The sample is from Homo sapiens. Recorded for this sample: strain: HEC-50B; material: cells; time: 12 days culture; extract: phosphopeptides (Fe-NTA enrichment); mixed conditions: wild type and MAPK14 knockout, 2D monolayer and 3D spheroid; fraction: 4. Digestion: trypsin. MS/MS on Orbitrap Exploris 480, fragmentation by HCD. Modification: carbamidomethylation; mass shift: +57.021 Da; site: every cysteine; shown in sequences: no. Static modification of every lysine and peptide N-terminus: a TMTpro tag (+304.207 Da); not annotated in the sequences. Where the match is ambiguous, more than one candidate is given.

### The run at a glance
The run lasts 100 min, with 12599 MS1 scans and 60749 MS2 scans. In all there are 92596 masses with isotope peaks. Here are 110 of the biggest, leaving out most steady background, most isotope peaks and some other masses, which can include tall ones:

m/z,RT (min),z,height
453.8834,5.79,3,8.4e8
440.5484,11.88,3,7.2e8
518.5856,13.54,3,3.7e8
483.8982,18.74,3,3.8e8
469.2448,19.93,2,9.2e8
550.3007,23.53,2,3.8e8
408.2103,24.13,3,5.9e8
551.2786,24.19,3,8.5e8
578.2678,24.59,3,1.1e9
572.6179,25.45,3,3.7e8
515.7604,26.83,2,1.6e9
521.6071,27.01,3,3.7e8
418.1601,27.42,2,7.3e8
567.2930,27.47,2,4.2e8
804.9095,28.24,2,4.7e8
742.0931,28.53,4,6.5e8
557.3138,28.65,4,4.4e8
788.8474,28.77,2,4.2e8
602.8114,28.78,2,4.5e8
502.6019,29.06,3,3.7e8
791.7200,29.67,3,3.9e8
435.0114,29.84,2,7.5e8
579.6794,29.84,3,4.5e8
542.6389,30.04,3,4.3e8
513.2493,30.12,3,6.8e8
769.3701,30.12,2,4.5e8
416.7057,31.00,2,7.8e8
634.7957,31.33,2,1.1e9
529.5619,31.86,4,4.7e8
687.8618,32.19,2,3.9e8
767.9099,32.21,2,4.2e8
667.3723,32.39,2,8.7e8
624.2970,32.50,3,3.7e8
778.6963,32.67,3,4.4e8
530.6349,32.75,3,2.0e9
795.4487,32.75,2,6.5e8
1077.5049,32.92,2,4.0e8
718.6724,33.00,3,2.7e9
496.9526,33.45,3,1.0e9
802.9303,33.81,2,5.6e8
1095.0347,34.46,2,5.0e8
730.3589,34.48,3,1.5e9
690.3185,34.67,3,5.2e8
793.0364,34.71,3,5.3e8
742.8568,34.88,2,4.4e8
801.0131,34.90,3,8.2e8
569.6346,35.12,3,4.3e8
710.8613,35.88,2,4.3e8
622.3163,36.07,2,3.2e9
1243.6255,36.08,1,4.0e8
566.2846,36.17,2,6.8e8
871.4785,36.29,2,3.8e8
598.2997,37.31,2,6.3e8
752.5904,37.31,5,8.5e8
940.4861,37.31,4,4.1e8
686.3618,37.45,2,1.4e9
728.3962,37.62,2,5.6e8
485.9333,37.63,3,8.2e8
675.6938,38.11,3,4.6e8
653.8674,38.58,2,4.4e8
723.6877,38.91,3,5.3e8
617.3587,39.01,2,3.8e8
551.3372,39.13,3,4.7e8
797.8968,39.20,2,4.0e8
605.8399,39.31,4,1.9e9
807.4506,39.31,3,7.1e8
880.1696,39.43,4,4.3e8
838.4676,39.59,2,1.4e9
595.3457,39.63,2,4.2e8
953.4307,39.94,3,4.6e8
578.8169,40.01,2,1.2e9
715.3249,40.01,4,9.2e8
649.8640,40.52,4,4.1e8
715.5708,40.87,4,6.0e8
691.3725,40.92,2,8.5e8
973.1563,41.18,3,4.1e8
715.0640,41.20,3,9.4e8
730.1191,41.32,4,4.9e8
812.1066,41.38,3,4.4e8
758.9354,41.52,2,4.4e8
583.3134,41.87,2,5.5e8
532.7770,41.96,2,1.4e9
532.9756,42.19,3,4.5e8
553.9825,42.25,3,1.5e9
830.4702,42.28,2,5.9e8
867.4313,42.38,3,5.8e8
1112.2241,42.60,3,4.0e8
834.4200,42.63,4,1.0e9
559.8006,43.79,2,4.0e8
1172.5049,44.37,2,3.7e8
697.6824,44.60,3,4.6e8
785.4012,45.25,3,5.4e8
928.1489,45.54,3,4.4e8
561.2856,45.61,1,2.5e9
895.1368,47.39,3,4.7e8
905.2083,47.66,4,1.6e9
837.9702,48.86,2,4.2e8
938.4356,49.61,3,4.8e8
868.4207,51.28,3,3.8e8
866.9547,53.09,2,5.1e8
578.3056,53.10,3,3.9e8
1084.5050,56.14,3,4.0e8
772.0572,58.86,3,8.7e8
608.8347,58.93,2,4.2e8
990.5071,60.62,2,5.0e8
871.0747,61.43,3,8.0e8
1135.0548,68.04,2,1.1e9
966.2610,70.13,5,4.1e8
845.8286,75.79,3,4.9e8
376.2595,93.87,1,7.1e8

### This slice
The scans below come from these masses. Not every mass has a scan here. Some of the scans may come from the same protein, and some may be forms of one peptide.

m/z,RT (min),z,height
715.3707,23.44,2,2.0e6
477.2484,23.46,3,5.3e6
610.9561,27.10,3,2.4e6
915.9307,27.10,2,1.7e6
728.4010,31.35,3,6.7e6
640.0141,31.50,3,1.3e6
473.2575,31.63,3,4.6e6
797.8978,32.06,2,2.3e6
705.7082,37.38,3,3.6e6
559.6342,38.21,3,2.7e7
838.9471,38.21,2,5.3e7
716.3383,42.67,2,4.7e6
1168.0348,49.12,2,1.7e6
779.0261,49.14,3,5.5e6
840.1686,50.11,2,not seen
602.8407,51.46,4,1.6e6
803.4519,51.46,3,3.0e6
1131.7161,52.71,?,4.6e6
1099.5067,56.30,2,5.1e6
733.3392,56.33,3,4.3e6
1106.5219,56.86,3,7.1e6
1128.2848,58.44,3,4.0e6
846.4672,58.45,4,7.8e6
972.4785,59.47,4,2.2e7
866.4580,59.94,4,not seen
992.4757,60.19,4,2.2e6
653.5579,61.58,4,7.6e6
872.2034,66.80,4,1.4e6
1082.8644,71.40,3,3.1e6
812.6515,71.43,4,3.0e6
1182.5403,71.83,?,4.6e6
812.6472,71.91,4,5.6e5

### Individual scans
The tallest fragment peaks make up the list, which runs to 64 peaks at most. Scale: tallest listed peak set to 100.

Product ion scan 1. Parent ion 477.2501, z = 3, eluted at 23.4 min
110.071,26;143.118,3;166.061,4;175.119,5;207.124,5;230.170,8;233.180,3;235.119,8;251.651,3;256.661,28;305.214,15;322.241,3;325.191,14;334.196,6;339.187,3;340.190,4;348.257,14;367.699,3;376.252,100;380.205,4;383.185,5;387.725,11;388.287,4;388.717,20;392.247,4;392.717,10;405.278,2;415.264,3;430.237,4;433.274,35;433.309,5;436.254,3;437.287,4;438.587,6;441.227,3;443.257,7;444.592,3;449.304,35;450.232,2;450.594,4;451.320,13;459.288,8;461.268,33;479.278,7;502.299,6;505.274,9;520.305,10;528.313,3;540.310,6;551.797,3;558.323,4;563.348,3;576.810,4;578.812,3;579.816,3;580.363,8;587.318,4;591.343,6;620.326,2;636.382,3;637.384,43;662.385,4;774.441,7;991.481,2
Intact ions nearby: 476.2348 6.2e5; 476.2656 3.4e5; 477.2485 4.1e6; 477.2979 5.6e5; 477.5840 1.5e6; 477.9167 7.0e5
Peak assignments:
mz,ion
637.384,y3
461.268,b2-98
110.071,immonium H
305.214,tag ion
451.320,y1
387.725,y4^2
580.363,y2
774.441,y4
433.309,y1-18
392.247,b1
558.323,b3-98
444.592,precursor-98^3
436.254,y5^2
441.227,b6-98^2
Putative peptide: SS(ph)PHGEK
Certainty: confident
Protein: Membrane-associated guanylate kinase, WW and PDZ domain-containing protein 1 (MAGI1, Q96QZ7)

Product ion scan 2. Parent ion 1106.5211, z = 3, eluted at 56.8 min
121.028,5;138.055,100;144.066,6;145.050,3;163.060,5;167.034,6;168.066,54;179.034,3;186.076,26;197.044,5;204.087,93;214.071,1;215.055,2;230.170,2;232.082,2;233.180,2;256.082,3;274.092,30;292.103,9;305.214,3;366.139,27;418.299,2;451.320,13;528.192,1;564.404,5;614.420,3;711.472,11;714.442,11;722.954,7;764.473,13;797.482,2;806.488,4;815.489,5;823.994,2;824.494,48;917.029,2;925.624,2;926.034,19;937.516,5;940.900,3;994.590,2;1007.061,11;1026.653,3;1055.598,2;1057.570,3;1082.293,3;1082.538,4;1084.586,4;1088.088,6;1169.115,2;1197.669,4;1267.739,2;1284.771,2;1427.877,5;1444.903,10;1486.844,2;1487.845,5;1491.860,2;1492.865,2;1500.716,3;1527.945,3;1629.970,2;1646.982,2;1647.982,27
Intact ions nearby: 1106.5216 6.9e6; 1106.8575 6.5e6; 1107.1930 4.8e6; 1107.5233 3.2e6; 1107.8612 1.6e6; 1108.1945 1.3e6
Peak assignments:
mz,ion
138.055,HexNAc fragment
204.087,HexNAc
168.066,HexNAc-2H2O
824.494,Y1^2
274.092,NeuAc-H2O
366.139,HexHexNAc
1647.982,Y1
186.076,HexNAc-H2O
926.034,Y2^2
451.320,y1
711.472,y3
1007.061,Y3^2
1444.903,Y0
292.103,NeuAc
722.954,Y0^2
144.066,HexNAc fragment
1088.088,Y4^2
564.404,y2
1026.653,y6
305.214,tag ion
1169.115,Y5^2
994.590,b6
528.192,Hex2HexNAc
Putative peptide: N(HexNAc3Hex6NeuAc1)TTIFLK
Certainty: probable
Protein: Transmembrane protein 87A (TMEM87A, Q8NBN3)

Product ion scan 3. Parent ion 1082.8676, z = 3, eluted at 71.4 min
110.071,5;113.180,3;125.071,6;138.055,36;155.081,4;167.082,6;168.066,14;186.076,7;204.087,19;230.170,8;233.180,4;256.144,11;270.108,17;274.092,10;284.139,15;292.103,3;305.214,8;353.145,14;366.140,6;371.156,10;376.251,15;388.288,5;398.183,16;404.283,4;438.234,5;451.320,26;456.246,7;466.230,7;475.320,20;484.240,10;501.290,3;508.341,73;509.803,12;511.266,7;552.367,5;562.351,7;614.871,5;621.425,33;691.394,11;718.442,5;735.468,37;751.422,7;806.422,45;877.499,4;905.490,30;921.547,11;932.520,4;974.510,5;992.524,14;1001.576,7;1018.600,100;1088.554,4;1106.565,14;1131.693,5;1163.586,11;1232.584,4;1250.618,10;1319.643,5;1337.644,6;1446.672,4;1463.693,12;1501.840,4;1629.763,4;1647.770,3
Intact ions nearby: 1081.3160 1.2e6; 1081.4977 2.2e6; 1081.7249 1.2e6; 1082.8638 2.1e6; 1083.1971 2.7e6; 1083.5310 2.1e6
Peak assignments:
mz,ion
1018.600,y6
508.341,y2
806.422,b5
735.468,y4
621.425,y3
905.490,b6
451.320,y1
475.320,b2
270.108,int(PGD)
398.183,int(PWN)
284.139,int(PW)
376.251,b1
992.524,b7
1106.565,b8
1463.693,b13-98
509.803,y6^2
256.144,int(PW-28)
1163.586,b9
691.394,b4
921.547,y5
1250.618,b10
371.156,int(PGDT)
484.240,int(PGDTL)
305.214,tag ion
1001.576,y6-17
511.266,int(LPWN)
751.422,y11^2
562.351,b3
1337.644,b11
1131.693,y7
1319.643,b11-18
718.442,y4-17
974.510,b7-18
1501.840,y11
1088.554,b8-18
877.499,a6
155.081,int(PG)
501.290,y6-17^2
1647.770,b15-98
Putative peptide: AVSEDVSNGSSGS(ph)PSPGDTLPWNLGK
Certainty: likely
Other possibilities: AVSEDVSNGSSGSPS(ph)PGDTLPWNLGK (unlikely)
These differ only in where the modification sits.
Protein: Isoform 2 of Plectin (PLEC, Q15149-2) (or a close relative)

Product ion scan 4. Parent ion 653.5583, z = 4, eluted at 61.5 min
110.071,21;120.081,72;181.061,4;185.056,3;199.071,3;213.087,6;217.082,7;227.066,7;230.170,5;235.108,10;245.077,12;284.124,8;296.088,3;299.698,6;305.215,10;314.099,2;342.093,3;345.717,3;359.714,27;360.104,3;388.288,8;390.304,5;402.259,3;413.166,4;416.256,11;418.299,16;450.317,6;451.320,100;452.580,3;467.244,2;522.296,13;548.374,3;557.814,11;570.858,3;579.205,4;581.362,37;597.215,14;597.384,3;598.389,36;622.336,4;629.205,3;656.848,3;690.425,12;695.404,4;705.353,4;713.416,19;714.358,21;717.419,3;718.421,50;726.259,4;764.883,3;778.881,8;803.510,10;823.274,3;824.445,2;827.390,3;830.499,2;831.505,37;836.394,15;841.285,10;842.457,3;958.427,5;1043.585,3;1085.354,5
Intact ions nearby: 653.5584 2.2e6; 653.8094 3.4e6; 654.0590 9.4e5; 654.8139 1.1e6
Peak assignments:
mz,ion
451.320,y1
120.081,immonium F
718.421,b3
831.505,b4
581.362,b2
598.389,y2
359.714,b3^2
714.358,b10-98^2
110.071,immonium H
713.416,y3
418.299,b1
836.394,b12-98^2
522.296,b6^2
690.425,a3
245.077,int(DE)
416.256,b4^2
557.814,b7^2
305.215,tag ion
803.510,a4
284.124,int(PDA)
778.881,b11-98^2
217.082,int(DE-28)
227.066,int(DE-18)
213.087,int(PD)
299.698,y2^2
958.427,b14-98^2
390.304,a1
413.166,int(PDAE)
622.336,b8^2
695.404,y3-18
1043.585,b6
342.093,int(DED-18)
360.104,int(DED)
656.848,b9-98^2
842.457,y4
824.445,y4-18
Putative peptide: IYHLPDAES(ph)DEDEDFK
Certainty: confident
Protein: Septin-2 (SEPTIN2, Q15019)

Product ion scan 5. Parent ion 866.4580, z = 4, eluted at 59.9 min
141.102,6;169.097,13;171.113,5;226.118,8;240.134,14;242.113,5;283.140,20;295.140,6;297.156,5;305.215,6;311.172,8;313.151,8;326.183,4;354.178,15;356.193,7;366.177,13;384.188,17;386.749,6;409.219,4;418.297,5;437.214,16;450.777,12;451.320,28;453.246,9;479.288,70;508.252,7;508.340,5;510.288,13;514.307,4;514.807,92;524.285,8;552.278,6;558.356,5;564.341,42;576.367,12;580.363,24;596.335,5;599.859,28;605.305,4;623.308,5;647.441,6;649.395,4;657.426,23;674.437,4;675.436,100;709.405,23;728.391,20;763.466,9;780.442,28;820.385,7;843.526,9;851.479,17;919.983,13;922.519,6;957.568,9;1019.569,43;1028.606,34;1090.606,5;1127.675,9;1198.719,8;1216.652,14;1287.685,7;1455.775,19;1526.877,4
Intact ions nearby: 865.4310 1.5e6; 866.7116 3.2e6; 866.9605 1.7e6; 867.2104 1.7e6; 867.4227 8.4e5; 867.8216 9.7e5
Peak assignments:
mz,ion
675.436,b4
1019.569,y7
1028.606,b9
780.442,y4
451.320,y1
580.363,y2
657.426,b4-18
709.405,y3
283.140,int(PAGG)
728.391,y13-98^2
1455.775,y13-98
851.479,y5
384.188,int(PGSAA)
354.178,int(PAGGA)
1216.652,y10-98
240.134,int(AAP)
919.983,y18-98^2
510.288,y7^2
169.097,int(PA)
576.367,b3
843.526,b6
453.246,y6-17^2
957.568,b8
1127.675,b10
311.172,int(AAPA)
313.151,int(APGS)
1198.719,b11
226.118,int(PAG)
1287.685,y11-98
305.215,tag ion
647.441,a4
922.519,y6
141.102,int(PA-28)
418.297,b1
1090.606,y8
242.113,int(PGS)
558.356,b3-18
171.113,int(AV)
297.156,int(AAPG)
1526.877,b15
Putative peptide: LASVPAGGAVAVSAAPGSAAPAAGS(ph)APAAAEEK
Certainty: confident
Protein: Large ribosomal subunit protein P2 (RPLP2, P05387)

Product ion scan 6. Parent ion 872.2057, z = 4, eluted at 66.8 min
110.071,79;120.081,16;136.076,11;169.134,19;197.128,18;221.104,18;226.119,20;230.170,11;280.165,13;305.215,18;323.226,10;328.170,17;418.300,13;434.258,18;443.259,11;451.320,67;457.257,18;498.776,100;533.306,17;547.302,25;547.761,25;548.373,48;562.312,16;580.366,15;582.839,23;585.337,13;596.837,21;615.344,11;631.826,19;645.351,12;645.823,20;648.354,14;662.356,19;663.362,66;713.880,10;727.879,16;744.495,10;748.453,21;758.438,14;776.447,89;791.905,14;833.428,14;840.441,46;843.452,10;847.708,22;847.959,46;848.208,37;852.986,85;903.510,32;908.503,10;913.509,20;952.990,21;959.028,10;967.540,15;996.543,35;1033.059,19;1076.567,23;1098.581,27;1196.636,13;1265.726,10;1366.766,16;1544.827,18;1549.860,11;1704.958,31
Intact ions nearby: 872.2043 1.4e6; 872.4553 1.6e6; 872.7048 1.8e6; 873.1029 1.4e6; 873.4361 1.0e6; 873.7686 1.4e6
Peak assignments:
mz,ion
498.776,b6-98^2
776.447,b4
852.986,y12^2
110.071,immonium H
451.320,y1
663.362,b3
548.373,y2
847.959,precursor-98^4+i
848.208,precursor-98^4+2i
996.543,b6-98
903.510,y13^2
1704.958,y12
1098.581,y16^2
547.761,b6^2
547.302,b7-98^2
847.708,precursor-98^4
596.837,b8-98^2
748.453,a4
645.823,b8^2
226.119,int(PQ)
913.509,b5
1033.059,y15^2
662.356,b9-98^2
169.134,int(PV-28)
434.258,b1
197.128,int(PV)
305.215,tag ion
457.257,b5^2
328.170,int(PVM)
1366.766,y9
562.312,b2
727.879,b10-98^2
967.540,y14^2
758.438,b4-18
791.905,b11-98^2
1196.636,y18^2
1265.726,y8
959.028,y14-17^2
Putative peptide: EQTLHT(ph)PVMMQTPQLTSTIMREPK
Certainty: confident
Protein: Cohesin subunit SA-2 (STAG2, Q8N3U4)

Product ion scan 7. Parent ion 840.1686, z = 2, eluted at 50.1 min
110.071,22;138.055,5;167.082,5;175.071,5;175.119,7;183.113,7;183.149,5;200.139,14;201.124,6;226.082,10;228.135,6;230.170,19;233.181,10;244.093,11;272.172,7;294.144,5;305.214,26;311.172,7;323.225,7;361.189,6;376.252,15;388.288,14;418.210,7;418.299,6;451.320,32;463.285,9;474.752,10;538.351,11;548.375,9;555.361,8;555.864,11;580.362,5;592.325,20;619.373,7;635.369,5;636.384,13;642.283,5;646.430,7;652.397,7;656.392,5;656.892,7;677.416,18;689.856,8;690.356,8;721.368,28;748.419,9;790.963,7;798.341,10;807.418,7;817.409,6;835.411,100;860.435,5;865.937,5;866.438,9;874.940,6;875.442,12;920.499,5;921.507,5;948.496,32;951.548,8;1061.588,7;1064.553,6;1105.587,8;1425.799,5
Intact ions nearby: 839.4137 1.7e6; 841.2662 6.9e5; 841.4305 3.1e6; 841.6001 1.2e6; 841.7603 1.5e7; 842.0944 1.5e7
Peak assignments: no assignments
Putative peptide: unidentified

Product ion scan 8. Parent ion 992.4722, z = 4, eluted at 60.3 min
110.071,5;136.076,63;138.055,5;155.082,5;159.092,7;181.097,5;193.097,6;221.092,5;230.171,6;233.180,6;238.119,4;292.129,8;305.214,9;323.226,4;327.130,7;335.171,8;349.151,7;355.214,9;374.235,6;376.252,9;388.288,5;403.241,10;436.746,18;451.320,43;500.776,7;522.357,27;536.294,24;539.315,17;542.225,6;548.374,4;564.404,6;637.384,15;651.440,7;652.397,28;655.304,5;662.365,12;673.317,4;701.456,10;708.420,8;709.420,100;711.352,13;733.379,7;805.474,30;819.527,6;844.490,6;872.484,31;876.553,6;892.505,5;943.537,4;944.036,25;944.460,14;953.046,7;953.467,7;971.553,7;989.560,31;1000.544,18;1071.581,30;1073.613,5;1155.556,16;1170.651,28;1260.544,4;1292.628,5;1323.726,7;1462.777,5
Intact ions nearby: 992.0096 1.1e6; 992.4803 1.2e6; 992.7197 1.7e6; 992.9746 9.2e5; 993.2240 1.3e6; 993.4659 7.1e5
Peak assignments:
mz,ion
709.420,b4
136.076,immonium Y
451.320,y1
989.560,y7
872.484,b5
1071.581,b7
805.474,y5
1170.651,b8
652.397,b3
522.357,y2
1000.544,b6
539.315,b2
637.384,y3
711.352,y11^2
662.365,y11-98^2
403.241,y5^2
305.214,tag ion
376.252,b1
292.129,int(YQ)
708.420,y4
1323.726,y11-98
349.151,int(GYQ)
971.553,y7-18
193.097,int(GY-28)
844.490,a5
221.092,int(GY)
155.082,int(PG)
892.505,y6
Putative peptide: AYLGYQAVPSGSSGSLSTSSSSS(ph)PPGT(ph)PSPADAK
Certainty: unlikely
Other possibilities: AYLGYQAVPS(ph)GSSGSLSTSSSSSPPGT(ph)PSPADAK (unlikely); AYLGYQAVPSGS(ph)SGSLSTSSSSSPPGT(ph)PSPADAK (unlikely); AYLGYQAVPSGSS(ph)GSLSTSSSSSPPGT(ph)PSPADAK (unlikely)
These differ only in where the modification sits.
Protein: CCAAT/enhancer-binding protein beta (CEBPB, P17676), if the peptide is right

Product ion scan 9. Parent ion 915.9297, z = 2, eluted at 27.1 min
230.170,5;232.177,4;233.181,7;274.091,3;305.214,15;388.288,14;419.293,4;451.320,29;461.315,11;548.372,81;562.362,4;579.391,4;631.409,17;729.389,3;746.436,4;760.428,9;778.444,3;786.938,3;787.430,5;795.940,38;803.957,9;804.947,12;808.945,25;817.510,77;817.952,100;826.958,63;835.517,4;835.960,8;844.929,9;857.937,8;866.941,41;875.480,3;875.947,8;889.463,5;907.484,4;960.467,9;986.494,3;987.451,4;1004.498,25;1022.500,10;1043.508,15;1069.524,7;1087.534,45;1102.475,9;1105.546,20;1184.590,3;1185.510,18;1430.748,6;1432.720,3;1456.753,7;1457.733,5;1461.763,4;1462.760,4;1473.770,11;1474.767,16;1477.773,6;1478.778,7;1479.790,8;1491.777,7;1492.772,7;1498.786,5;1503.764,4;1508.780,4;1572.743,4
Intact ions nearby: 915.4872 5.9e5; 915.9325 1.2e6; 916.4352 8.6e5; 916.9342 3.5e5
Peak assignments:
mz,ion
548.372,y2
866.941,precursor-98^2
451.320,y1
1004.498,b6-98
1185.510,b7-98
631.409,y3-98
305.214,tag ion
461.315,b1
1102.475,b6
760.428,b4-98
889.463,b5-98
987.451,b5
746.436,y4-98
562.362,b2
875.480,y5-98
729.389,y3
Putative peptide: RTS(ph)EEDT(ph)PK
Certainty: probable
Protein: Inhibitor of growth protein 5 (ING5, Q8WYH8)

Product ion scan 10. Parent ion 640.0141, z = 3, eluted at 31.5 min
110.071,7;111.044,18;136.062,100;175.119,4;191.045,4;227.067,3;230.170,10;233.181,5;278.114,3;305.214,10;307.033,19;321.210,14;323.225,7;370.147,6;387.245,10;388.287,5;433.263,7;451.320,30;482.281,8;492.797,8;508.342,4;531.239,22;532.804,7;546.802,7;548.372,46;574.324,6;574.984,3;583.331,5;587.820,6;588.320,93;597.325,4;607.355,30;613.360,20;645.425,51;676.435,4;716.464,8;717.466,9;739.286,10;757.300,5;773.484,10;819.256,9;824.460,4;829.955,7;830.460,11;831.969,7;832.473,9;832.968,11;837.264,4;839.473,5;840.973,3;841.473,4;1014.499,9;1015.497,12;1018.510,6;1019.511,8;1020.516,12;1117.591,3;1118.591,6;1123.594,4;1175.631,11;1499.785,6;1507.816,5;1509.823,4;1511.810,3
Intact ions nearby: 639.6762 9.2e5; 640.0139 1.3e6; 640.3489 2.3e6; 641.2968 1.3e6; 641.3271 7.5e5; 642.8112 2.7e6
Peak assignments:
mz,ion
588.320,b8-98^2
645.425,y3
548.372,y2
451.320,y1
607.355,precursor-98^3
1175.631,b8-98
305.214,tag ion
482.281,b6^2
546.802,b7^2
Putative peptide: TVNSTRET(ph)PPK
Certainty: confident
Protein: Heterochromatin protein 1-binding protein 3 (HP1BP3, Q5SSJ5)

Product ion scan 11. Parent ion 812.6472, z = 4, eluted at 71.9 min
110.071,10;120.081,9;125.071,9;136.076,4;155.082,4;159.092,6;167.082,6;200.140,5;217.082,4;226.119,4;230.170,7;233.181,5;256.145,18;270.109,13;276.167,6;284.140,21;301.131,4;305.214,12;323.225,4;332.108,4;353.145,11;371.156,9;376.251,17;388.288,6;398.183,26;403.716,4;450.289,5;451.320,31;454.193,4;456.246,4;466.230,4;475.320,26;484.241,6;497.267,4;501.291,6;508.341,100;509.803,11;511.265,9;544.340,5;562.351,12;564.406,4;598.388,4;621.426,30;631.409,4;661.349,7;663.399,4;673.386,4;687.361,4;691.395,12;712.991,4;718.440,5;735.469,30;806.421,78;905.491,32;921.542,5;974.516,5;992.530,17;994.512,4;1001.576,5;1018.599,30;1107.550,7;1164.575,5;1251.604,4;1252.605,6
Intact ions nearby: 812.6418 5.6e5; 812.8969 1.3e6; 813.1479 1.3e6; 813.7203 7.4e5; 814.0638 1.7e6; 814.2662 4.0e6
Peak assignments:
mz,ion
508.341,y2
806.421,b5
905.491,b6
451.320,y1
621.426,y3
1018.599,y6
735.469,y4
475.320,b2
398.183,int(PWN)
284.140,int(PW)
256.145,int(PW-28)
992.530,b7
376.251,b1
270.109,int(PGD)
691.395,b4
562.351,b3
305.214,tag ion
509.803,y6^2
371.156,int(PGDT)
511.265,int(LPWN)
1107.550,b8
159.092,immonium W
501.291,y6-17^2
484.241,int(PGDTL)
1001.576,y6-17
921.542,y5
544.340,b3-18
718.440,y4-17
1164.575,b9
974.516,b7-18
155.082,int(PG)
332.108,int(SED)
217.082,int(SE)
454.193,int(PSPGD)
673.386,b4-18
301.131,int(WN)
663.399,a4
Putative peptide: AVSEDVSN(deam)GS(ph)SGSPSPGDTLPWNLGK
Certainty: probable
Protein: Isoform 2 of Plectin (PLEC, Q15149-2) (or a close relative)

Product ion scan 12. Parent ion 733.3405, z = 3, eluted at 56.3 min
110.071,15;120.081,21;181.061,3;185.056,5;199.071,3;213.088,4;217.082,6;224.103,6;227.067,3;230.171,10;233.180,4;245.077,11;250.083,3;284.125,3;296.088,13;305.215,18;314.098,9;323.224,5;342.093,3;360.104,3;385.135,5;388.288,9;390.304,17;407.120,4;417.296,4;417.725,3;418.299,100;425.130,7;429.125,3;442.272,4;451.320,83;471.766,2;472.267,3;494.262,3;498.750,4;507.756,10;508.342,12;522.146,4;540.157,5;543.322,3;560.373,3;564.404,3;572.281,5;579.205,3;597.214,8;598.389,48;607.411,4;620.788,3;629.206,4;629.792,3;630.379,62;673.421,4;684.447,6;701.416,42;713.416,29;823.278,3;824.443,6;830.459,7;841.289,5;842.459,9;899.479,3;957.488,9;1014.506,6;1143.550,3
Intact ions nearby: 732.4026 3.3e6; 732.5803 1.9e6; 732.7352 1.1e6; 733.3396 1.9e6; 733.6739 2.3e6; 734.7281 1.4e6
Relative to scan 4, the neutral mass is about 413.20 Da lighter. Recurring here: that scan's b1, y1, y2, y3 and y4. Moved by the same mass: that scan's b6 to 630.379 (b3 here).
Peak assignments:
mz,ion
418.299,b1
451.320,y1
630.379,b3
598.389,y2
701.416,b4
713.416,y3
120.081,immonium F
305.215,tag ion
390.304,a1
245.077,int(DE)
842.459,y4
957.488,y5
830.459,b5
1014.506,b7-98
824.443,y4-18
217.082,int(DE-28)
673.421,a4
213.088,int(PD)
227.067,int(DE-18)
1143.550,b8-98
360.104,int(DED)
342.093,int(DED-18)
284.125,int(PDA)
899.479,b6-98
Putative peptide: LPDAES(ph)DEDEDFK
Certainty: confident
Protein: Septin-2 (SEPTIN2, Q15019)

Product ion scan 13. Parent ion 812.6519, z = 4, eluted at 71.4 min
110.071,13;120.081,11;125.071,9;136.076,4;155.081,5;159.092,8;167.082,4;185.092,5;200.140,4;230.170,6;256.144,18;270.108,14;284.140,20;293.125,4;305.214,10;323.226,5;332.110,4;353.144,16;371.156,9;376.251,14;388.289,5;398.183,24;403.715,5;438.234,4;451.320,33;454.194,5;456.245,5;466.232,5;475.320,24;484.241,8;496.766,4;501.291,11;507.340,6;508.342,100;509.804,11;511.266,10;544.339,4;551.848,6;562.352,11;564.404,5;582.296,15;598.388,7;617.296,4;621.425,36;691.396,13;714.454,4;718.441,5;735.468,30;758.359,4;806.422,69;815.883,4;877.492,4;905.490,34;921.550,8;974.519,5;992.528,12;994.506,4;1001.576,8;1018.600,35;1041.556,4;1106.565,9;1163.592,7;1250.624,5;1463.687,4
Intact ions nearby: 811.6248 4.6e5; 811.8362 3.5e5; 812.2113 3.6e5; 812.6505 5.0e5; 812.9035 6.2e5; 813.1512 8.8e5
Peak assignments:
mz,ion
508.342,y2
806.422,b5
621.425,y3
1018.600,y6
905.490,b6
451.320,y1
735.468,y4
475.320,b2
398.183,int(PWN)
284.140,int(PW)
256.144,int(PW-28)
376.251,b1
270.108,int(PGD)
691.396,b4
992.528,b7
562.352,b3
509.804,y6^2
501.291,y6-17^2
305.214,tag ion
511.266,int(LPWN)
1106.565,b8
371.156,int(PGDT)
921.550,y5
159.092,immonium W
484.241,int(PGDTL)
1001.576,y6-17
1163.592,b9
718.441,y4-17
974.519,b7-18
1250.624,b10
155.081,int(PG)
454.194,int(PSPGD)
185.092,int(PS)
332.110,int(SED)
167.082,int(PS-18)
877.492,a6
1463.687,b13-98
544.339,b3-18
Putative peptide: AVSEDVSNGSSGS(ph)PSPGDTLPWNLGK as its M+1 isotope
Certainty: possible
Other possibilities: AVSEDVSNGSSGSPS(ph)PGDTLPWNLGK as its M+1 isotope (unlikely); AVSEDVSNGSS(ph)GSPSPGDTLPWNLGK as its M+1 isotope (unlikely)
These differ only in where the modification sits.
Protein: Isoform 2 of Plectin (PLEC, Q15149-2) (or a close relative)

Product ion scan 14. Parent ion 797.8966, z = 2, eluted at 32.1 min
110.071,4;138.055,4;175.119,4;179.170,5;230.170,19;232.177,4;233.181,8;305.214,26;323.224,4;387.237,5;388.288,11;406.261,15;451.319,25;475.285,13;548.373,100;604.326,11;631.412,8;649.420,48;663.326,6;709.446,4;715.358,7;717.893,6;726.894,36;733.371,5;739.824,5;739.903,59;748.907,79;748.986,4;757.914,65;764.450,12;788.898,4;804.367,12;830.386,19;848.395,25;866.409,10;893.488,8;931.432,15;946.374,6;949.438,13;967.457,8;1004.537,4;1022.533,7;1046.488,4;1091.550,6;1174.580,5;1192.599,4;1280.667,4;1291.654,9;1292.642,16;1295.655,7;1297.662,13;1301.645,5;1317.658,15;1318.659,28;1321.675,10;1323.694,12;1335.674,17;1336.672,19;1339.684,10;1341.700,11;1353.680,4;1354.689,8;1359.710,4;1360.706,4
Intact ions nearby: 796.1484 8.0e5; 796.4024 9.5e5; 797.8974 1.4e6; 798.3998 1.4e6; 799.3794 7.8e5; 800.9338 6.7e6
Peak assignments:
mz,ion
548.373,y2
748.907,precursor-98^2
649.420,y3
305.214,tag ion
451.319,y1
848.395,b5-98
406.261,b1
475.285,b2-98
949.438,b6-98
764.450,y4
604.326,b3-98
631.412,y3-18
893.488,y5
1022.533,y6
1091.550,y7-98
946.374,b5
733.371,b4-98
788.898,precursor-18^2
1046.488,b7-98
Putative peptide: TS(ph)EEDTPK
Certainty: confident
Protein: Inhibitor of growth protein 5 (ING5, Q8WYH8)

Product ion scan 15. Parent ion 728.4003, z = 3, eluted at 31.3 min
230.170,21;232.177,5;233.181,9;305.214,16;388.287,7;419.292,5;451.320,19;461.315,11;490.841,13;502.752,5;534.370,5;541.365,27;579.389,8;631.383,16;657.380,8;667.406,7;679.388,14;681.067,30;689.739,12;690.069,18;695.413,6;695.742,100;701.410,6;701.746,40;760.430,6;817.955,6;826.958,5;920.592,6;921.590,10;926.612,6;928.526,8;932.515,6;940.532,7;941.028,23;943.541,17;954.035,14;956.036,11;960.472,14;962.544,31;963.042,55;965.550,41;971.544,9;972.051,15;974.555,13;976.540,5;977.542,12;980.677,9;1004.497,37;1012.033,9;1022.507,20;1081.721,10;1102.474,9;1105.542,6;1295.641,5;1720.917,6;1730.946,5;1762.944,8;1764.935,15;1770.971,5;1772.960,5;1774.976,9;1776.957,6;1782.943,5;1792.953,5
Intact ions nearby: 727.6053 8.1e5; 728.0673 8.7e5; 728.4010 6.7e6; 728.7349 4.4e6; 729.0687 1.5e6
Against scan 9, the neutral mass is about 352.33 Da heavier. Recurring here: that scan's b1, b6 and y1. Moved by the same mass: that scan's y3 to 1081.721 (y4 here).
Peak assignments:
mz,ion
695.742,precursor-98^3
1004.497,b6-98
541.365,y4^2
451.320,y1
305.214,tag ion
631.383,b3-98
490.841,y3^2
461.315,b1
1081.721,y4
980.677,y3
1102.474,b6
817.955,b9-98^2
760.430,b4-98
1105.542,b7-98
502.752,b6-98^2
534.370,a2
Putative peptide: RTS(ph)EEDTPKK
Certainty: likely
Other possibilities: RT(ph)SEEDTPKK (unlikely)
These differ only in where the modification sits.
Protein: Inhibitor of growth protein 5 (ING5, Q8WYH8)

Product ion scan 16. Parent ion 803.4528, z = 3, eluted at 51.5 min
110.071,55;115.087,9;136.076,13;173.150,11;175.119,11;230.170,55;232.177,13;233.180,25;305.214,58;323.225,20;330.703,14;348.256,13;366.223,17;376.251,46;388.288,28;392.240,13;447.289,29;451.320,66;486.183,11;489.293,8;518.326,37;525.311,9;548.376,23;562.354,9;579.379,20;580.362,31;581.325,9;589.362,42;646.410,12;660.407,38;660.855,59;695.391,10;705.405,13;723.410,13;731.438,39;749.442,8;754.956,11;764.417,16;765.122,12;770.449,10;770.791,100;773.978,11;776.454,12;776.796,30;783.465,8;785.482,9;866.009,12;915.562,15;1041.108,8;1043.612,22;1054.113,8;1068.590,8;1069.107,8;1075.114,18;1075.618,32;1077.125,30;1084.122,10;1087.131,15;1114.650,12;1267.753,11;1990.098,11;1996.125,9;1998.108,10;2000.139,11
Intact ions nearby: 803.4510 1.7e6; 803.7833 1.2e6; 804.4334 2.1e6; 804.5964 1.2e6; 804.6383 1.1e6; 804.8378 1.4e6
Peak assignments:
mz,ion
770.791,precursor-98^3
451.320,y1
305.214,tag ion
376.251,b1
589.362,b4
731.438,b6
660.407,b5
518.326,b3
580.362,y2
447.289,b2
1043.612,b9
764.417,y4-98
915.562,b8
348.256,a1
1114.650,b10
866.009,b13-98^2
773.978,b11^2
1267.753,y6-98
754.956,y8-98^2
695.391,y3
562.354,y2-18
Putative peptide: AAAAAAALQAKS(ph)DEK
Certainty: confident
Protein: Large ribosomal subunit protein uL4 (RPL4, P36578)

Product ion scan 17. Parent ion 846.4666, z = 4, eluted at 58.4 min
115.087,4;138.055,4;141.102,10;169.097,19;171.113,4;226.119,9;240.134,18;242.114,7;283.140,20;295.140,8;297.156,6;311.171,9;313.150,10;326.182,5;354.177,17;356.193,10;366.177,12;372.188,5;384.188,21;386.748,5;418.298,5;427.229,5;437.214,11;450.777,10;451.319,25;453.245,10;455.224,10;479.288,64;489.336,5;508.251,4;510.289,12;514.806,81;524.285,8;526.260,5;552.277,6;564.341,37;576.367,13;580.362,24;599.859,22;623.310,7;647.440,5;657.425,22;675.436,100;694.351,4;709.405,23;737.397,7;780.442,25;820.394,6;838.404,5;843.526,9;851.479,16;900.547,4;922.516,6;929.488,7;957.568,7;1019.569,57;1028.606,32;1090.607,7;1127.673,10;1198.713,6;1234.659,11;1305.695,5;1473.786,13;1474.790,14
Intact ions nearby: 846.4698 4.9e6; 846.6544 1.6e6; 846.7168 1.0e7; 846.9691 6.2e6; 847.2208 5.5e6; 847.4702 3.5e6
Compared with scan 5, the neutral mass is about 79.97 Da lighter. The peaks in common include that scan's y2, y3, y4, y5, y6, y7, y7^2 and y8.
Peak assignments:
mz,ion
675.436,b4
1019.569,y7
1028.606,b9
451.319,y1
780.442,y4
580.362,y2
709.405,y3
657.425,b4-18
384.188,int(PGSAA)
283.140,int(PAGG)
169.097,int(PA)
240.134,int(AAP)
354.177,int(PAGGA)
851.479,y5
1474.790,y13+i
1473.786,y13
576.367,b3
510.289,y7^2
1234.659,y10
453.245,y6-17^2
141.102,int(PA-28)
313.150,int(APGS)
455.224,int(PAAGSA)
1127.673,b10
226.119,int(PAG)
843.526,b6
311.171,int(AAPA)
957.568,b8
1090.607,y8
737.397,y13^2
242.114,int(PGS)
1198.713,b11
922.516,y6
297.156,int(AAPG)
418.298,b1
647.440,a4
489.336,b2
1305.695,y11
171.113,int(AV)
900.547,b7
Putative peptide: LASVPAGGAVAVSAAPGSAAPAAGSAPAAAEEK
Certainty: confident
Protein: Large ribosomal subunit protein P2 (RPLP2, P05387)

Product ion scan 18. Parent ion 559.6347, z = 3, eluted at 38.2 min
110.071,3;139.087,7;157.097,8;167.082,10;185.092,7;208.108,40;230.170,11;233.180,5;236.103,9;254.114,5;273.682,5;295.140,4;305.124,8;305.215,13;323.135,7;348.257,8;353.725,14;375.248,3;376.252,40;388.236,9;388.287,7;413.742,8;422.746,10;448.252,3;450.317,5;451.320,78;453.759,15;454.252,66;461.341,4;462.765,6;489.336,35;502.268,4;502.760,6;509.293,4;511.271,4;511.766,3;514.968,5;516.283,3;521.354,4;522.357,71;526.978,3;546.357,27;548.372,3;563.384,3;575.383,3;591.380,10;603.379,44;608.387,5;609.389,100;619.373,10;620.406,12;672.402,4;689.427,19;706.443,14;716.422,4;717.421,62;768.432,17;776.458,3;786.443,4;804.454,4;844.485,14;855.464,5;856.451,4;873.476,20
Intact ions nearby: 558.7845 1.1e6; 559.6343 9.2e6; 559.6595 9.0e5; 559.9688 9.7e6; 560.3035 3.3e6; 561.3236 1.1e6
Peak assignments:
mz,ion
609.389,y3
451.320,y1
522.357,y2
717.421,b5
603.379,b4
376.252,b1
489.336,b2
546.357,b3
873.476,b7-98
689.427,a5
706.443,y4
353.725,y4^2
305.215,tag ion
591.380,y3-18
167.082,int(PS-18)
388.236,y5-98^2
348.257,a1
157.097,int(PS-28)
185.092,int(PS)
804.454,b6
461.341,a2
786.443,b6-18
575.383,a4
776.458,a6
526.978,precursor-98^3
Putative peptide: ALGGNSS(ph)PSAK
Certainty: confident
Protein: Large ribosomal subunit protein P2 (RPLP2, P05387)

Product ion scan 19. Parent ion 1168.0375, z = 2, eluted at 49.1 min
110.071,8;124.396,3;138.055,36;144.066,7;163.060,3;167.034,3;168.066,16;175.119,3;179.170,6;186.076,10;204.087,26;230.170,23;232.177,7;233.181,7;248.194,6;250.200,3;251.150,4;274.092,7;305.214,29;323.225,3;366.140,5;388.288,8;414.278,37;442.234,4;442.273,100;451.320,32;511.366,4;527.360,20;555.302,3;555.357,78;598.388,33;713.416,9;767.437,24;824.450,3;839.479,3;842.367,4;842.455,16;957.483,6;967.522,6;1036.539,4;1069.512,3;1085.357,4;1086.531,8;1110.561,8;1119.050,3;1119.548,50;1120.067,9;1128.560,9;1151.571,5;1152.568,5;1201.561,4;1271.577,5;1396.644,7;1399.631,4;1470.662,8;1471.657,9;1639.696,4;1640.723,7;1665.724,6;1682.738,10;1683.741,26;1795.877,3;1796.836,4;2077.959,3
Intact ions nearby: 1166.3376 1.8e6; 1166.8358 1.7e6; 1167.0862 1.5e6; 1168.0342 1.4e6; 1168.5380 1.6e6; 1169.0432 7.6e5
Compared with scan 12, this peptide measures about 137.06 Da heavier. Shared peaks include scan 12's y1, y2, y3, y4 and y5. Shifted by that mass: that scan's b1 to 555.357 (b2 here), b3 to 767.437 (b4 here), b5 to 967.522 (b6 here).
Peak assignments:
mz,ion
442.273,b1
555.357,b2
414.278,a1
598.388,y2
451.320,y1
305.214,tag ion
767.437,b4
527.360,a2
842.455,y4
1682.738,y12-98
713.416,y3
1471.657,y10-98+i
1470.662,y10-98
110.071,immonium H
1086.531,y6
967.522,b6
957.483,y5
1152.568,b8-98+i
1151.571,b8-98
1201.561,y7
1036.539,b7-98
1639.696,b12-98
1119.050,precursor-98^2
824.450,y4-18
Putative peptide: HLPDAES(ph)DEDEDFK
Certainty: confident
Protein: Septin-2 (SEPTIN2, Q15019)

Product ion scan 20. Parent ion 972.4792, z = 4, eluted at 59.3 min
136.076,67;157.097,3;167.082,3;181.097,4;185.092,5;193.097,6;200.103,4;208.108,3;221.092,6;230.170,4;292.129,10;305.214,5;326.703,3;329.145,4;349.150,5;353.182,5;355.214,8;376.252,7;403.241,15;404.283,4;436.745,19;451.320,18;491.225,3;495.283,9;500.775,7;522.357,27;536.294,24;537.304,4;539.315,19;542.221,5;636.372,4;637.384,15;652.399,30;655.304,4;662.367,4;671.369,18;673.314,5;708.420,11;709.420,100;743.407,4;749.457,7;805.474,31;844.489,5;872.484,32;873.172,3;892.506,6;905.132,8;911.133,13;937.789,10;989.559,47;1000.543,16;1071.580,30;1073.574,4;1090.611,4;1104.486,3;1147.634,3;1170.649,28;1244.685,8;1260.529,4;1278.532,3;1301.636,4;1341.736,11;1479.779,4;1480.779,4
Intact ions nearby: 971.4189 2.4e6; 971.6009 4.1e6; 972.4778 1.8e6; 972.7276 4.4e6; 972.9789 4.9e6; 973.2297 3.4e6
Peak assignments:
mz,ion
709.420,b4
136.076,immonium Y
989.559,y7
872.484,b5
805.474,y5
1071.580,b7
652.399,b3
1170.649,b8
522.357,y2
539.315,b2
671.369,y11^2
451.320,y1
1000.543,b6
637.384,y3
403.241,y5^2
1341.736,y11
708.420,y4
292.129,int(YQ)
495.283,y7^2
1244.685,y10
376.252,b1
221.092,int(GY)
892.506,y6
193.097,int(GY-28)
353.182,int(PPGT)
349.150,int(GYQ)
844.489,a5
305.214,tag ion
185.092,int(PS)
1480.779,b12-18
1073.574,y8-17
200.103,int(QA)
662.367,y11-18^2
1090.611,y8
329.145,int(PSGS)
1147.634,y9
157.097,int(PS-28)
167.082,int(PS-18)
Putative peptide: AYLGYQAVPSGSSGSLSTSSSSS(ph)PPGTPSPADAK
Certainty: unlikely
Other possibilities: AYLGYQAVPS(ph)GSSGSLSTSSSSSPPGTPSPADAK (unlikely); AYLGYQAVPSGS(ph)SGSLSTSSSSSPPGTPSPADAK (unlikely); AYLGYQAVPSGSSGS(ph)LSTSSSSSPPGTPSPADAK (unlikely)
These differ only in where the modification sits.
Protein: CCAAT/enhancer-binding protein beta (CEBPB, P17676), if the peptide is right

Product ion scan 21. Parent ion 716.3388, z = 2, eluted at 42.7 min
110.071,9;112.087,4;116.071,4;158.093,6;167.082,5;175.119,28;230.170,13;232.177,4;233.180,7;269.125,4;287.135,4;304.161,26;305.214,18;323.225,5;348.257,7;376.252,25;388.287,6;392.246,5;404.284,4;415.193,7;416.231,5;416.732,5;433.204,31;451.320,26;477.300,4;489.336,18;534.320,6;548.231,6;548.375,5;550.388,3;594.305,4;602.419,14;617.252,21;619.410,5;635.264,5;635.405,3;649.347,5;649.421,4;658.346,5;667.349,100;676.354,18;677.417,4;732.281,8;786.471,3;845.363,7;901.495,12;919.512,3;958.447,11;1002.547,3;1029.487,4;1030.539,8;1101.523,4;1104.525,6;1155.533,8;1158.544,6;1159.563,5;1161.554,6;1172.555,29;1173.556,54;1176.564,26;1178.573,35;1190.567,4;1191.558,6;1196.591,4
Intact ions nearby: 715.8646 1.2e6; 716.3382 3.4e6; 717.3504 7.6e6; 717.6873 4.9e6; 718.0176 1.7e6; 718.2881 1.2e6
Peak assignments:
mz,ion
667.349,precursor-98^2
433.204,y3
175.119,y1
304.161,y2
376.252,b1
617.252,y5-98
305.214,tag ion
489.336,b2
602.419,b3
901.495,b6-98
958.447,y8-98
1030.539,b7-98
732.281,y6-98
348.257,a1
845.363,y7-98
415.193,y3-18
548.231,y4
158.093,y1-17
112.087,immonium R-17
287.135,y2-17
786.471,b5-98
Putative peptide: ALLDS(ph)DEER
Certainty: confident
Protein: Transmembrane protein 87A (TMEM87A, Q8NBN3)

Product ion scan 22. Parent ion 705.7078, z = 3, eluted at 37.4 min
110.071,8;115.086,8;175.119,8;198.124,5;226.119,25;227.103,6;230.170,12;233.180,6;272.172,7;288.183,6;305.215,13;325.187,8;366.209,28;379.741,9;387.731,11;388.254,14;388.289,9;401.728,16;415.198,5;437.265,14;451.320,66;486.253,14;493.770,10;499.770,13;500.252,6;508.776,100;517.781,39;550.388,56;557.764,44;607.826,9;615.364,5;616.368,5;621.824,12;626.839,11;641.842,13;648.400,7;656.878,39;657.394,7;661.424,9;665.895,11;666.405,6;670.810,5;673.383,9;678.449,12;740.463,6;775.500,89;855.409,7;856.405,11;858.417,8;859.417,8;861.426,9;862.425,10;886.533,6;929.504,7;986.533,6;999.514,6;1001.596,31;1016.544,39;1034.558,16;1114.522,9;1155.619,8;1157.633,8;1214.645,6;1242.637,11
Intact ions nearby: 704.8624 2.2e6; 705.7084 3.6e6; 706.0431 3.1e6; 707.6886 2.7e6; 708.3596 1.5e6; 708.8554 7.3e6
Peak assignments:
mz,ion
508.776,b7-98^2
775.500,y4
451.320,y1
550.388,y2
557.764,b7^2
1016.544,b7-98
1001.596,y6
366.209,b4-98^2
226.119,int(PQ)
401.728,b5-98^2
388.254,y4^2
305.215,tag ion
621.824,b9-98^2
678.449,y3
1242.637,b9-98
379.741,y4-17^2
1114.522,b7
661.424,y3-17
325.187,int(PQV)
500.252,b6^2
288.183,b2^2
886.533,y5-18
227.103,int(PE)
415.198,b4^2
198.124,int(PQ-28)
670.810,b9^2
Putative peptide: NRSS(ph)AVDPEPQVK
Certainty: likely
Other possibilities: NRS(ph)SAVDPEPQVK (unlikely)
These differ only in where the modification sits.
Protein: Heterochromatin protein 1-binding protein 3 (HP1BP3, Q5SSJ5)

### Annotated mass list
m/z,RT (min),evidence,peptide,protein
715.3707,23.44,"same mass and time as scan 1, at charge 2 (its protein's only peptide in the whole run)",SS(ph)PHGEK,MAGI1 (rests on one peptide)
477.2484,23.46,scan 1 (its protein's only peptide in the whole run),SS(ph)PHGEK,MAGI1 (rests on one peptide)
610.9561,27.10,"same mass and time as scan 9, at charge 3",RTS(ph)EEDT(ph)PK,ING5
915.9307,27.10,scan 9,RTS(ph)EEDT(ph)PK,ING5
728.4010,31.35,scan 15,RTS(ph)EEDTPKK (site uncertain),ING5
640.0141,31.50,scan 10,TVNSTRET(ph)PPK,HP1BP3
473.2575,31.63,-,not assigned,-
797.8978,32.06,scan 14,TS(ph)EEDTPK,ING5
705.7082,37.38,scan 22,NRSS(ph)AVDPEPQVK (site uncertain),HP1BP3
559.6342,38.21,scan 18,ALGGNSS(ph)PSAK,RPLP2
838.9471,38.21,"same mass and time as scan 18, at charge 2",ALGGNSS(ph)PSAK,RPLP2
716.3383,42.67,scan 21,ALLDS(ph)DEER,TMEM87A
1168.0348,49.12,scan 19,HLPDAES(ph)DEDEDFK,SEPTIN2
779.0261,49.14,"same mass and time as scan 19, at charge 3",HLPDAES(ph)DEDEDFK,SEPTIN2
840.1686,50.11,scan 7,not assigned,-
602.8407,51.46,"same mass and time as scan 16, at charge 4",AAAAAAALQAKS(ph)DEK,RPL4
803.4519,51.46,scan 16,AAAAAAALQAKS(ph)DEK,RPL4
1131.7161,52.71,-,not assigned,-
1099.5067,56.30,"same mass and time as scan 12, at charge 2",LPDAES(ph)DEDEDFK,SEPTIN2
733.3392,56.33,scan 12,LPDAES(ph)DEDEDFK,SEPTIN2
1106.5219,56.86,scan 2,N(HexNAc3Hex6NeuAc1)TTIFLK,TMEM87A
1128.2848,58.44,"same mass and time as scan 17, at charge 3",LASVPAGGAVAVSAAPGSAAPAAGSAPAAAEEK,RPLP2
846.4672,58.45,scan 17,LASVPAGGAVAVSAAPGSAAPAAGSAPAAAEEK,RPLP2
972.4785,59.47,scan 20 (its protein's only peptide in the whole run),AYLGYQAVPSGSSGSLSTSSSSS(ph)PPGTPSPADAK (only a guess),"CEBPB, if the peptide is right (rests on one peptide)"
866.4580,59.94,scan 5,LASVPAGGAVAVSAAPGSAAPAAGS(ph)APAAAEEK,RPLP2
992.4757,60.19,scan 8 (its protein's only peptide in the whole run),AYLGYQAVPSGSSGSLSTSSSSS(ph)PPGT(ph)PSPADAK (only a guess),"CEBPB, if the peptide is right (rests on one peptide)"
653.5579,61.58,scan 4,IYHLPDAES(ph)DEDEDFK,SEPTIN2
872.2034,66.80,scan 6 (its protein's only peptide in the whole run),EQTLHT(ph)PVMMQTPQLTSTIMREPK,STAG2 (rests on one peptide)
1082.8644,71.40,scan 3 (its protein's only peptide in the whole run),AVSEDVSNGSSGS(ph)PSPGDTLPWNLGK (site uncertain),PLEC (or a close relative) (rests on one peptide)
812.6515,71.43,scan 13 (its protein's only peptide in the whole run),AVSEDVSNGSSGS(ph)PSPGDTLPWNLGK as its M+1 isotope (site uncertain),PLEC (or a close relative) (rests on one peptide)
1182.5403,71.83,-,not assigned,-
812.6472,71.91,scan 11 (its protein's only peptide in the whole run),AVSEDVSN(deam)GS(ph)SGSPSPGDTLPWNLGK,PLEC (or a close relative) (rests on one peptide)

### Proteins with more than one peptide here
- Scans 2 and 21: 2 peptides of Transmembrane protein 87A (TMEM87A, Q8NBN3). These scans cover residues 62-68 and 536-544 of its 555 residues.
- Scans 4, 12 and 19: 3 peptides of Septin-2 (SEPTIN2, Q15019). These scans cover residues 210-225 of its 361 residues.
- Scans 5, 17 and 18: 2 peptides of Large ribosomal subunit protein P2 (RPLP2, P05387). These scans cover residues 11-21 and 62-94 of its 115 residues.
- Scans 9, 14 and 15: 3 peptides of Inhibitor of growth protein 5 (ING5, Q8WYH8). These scans cover residues 146-155 of its 240 residues.
- Scans 10 and 22: 2 peptides of Heterochromatin protein 1-binding protein 3 (HP1BP3, Q5SSJ5). These scans cover residues 44-54 and 246-258 of its 553 residues.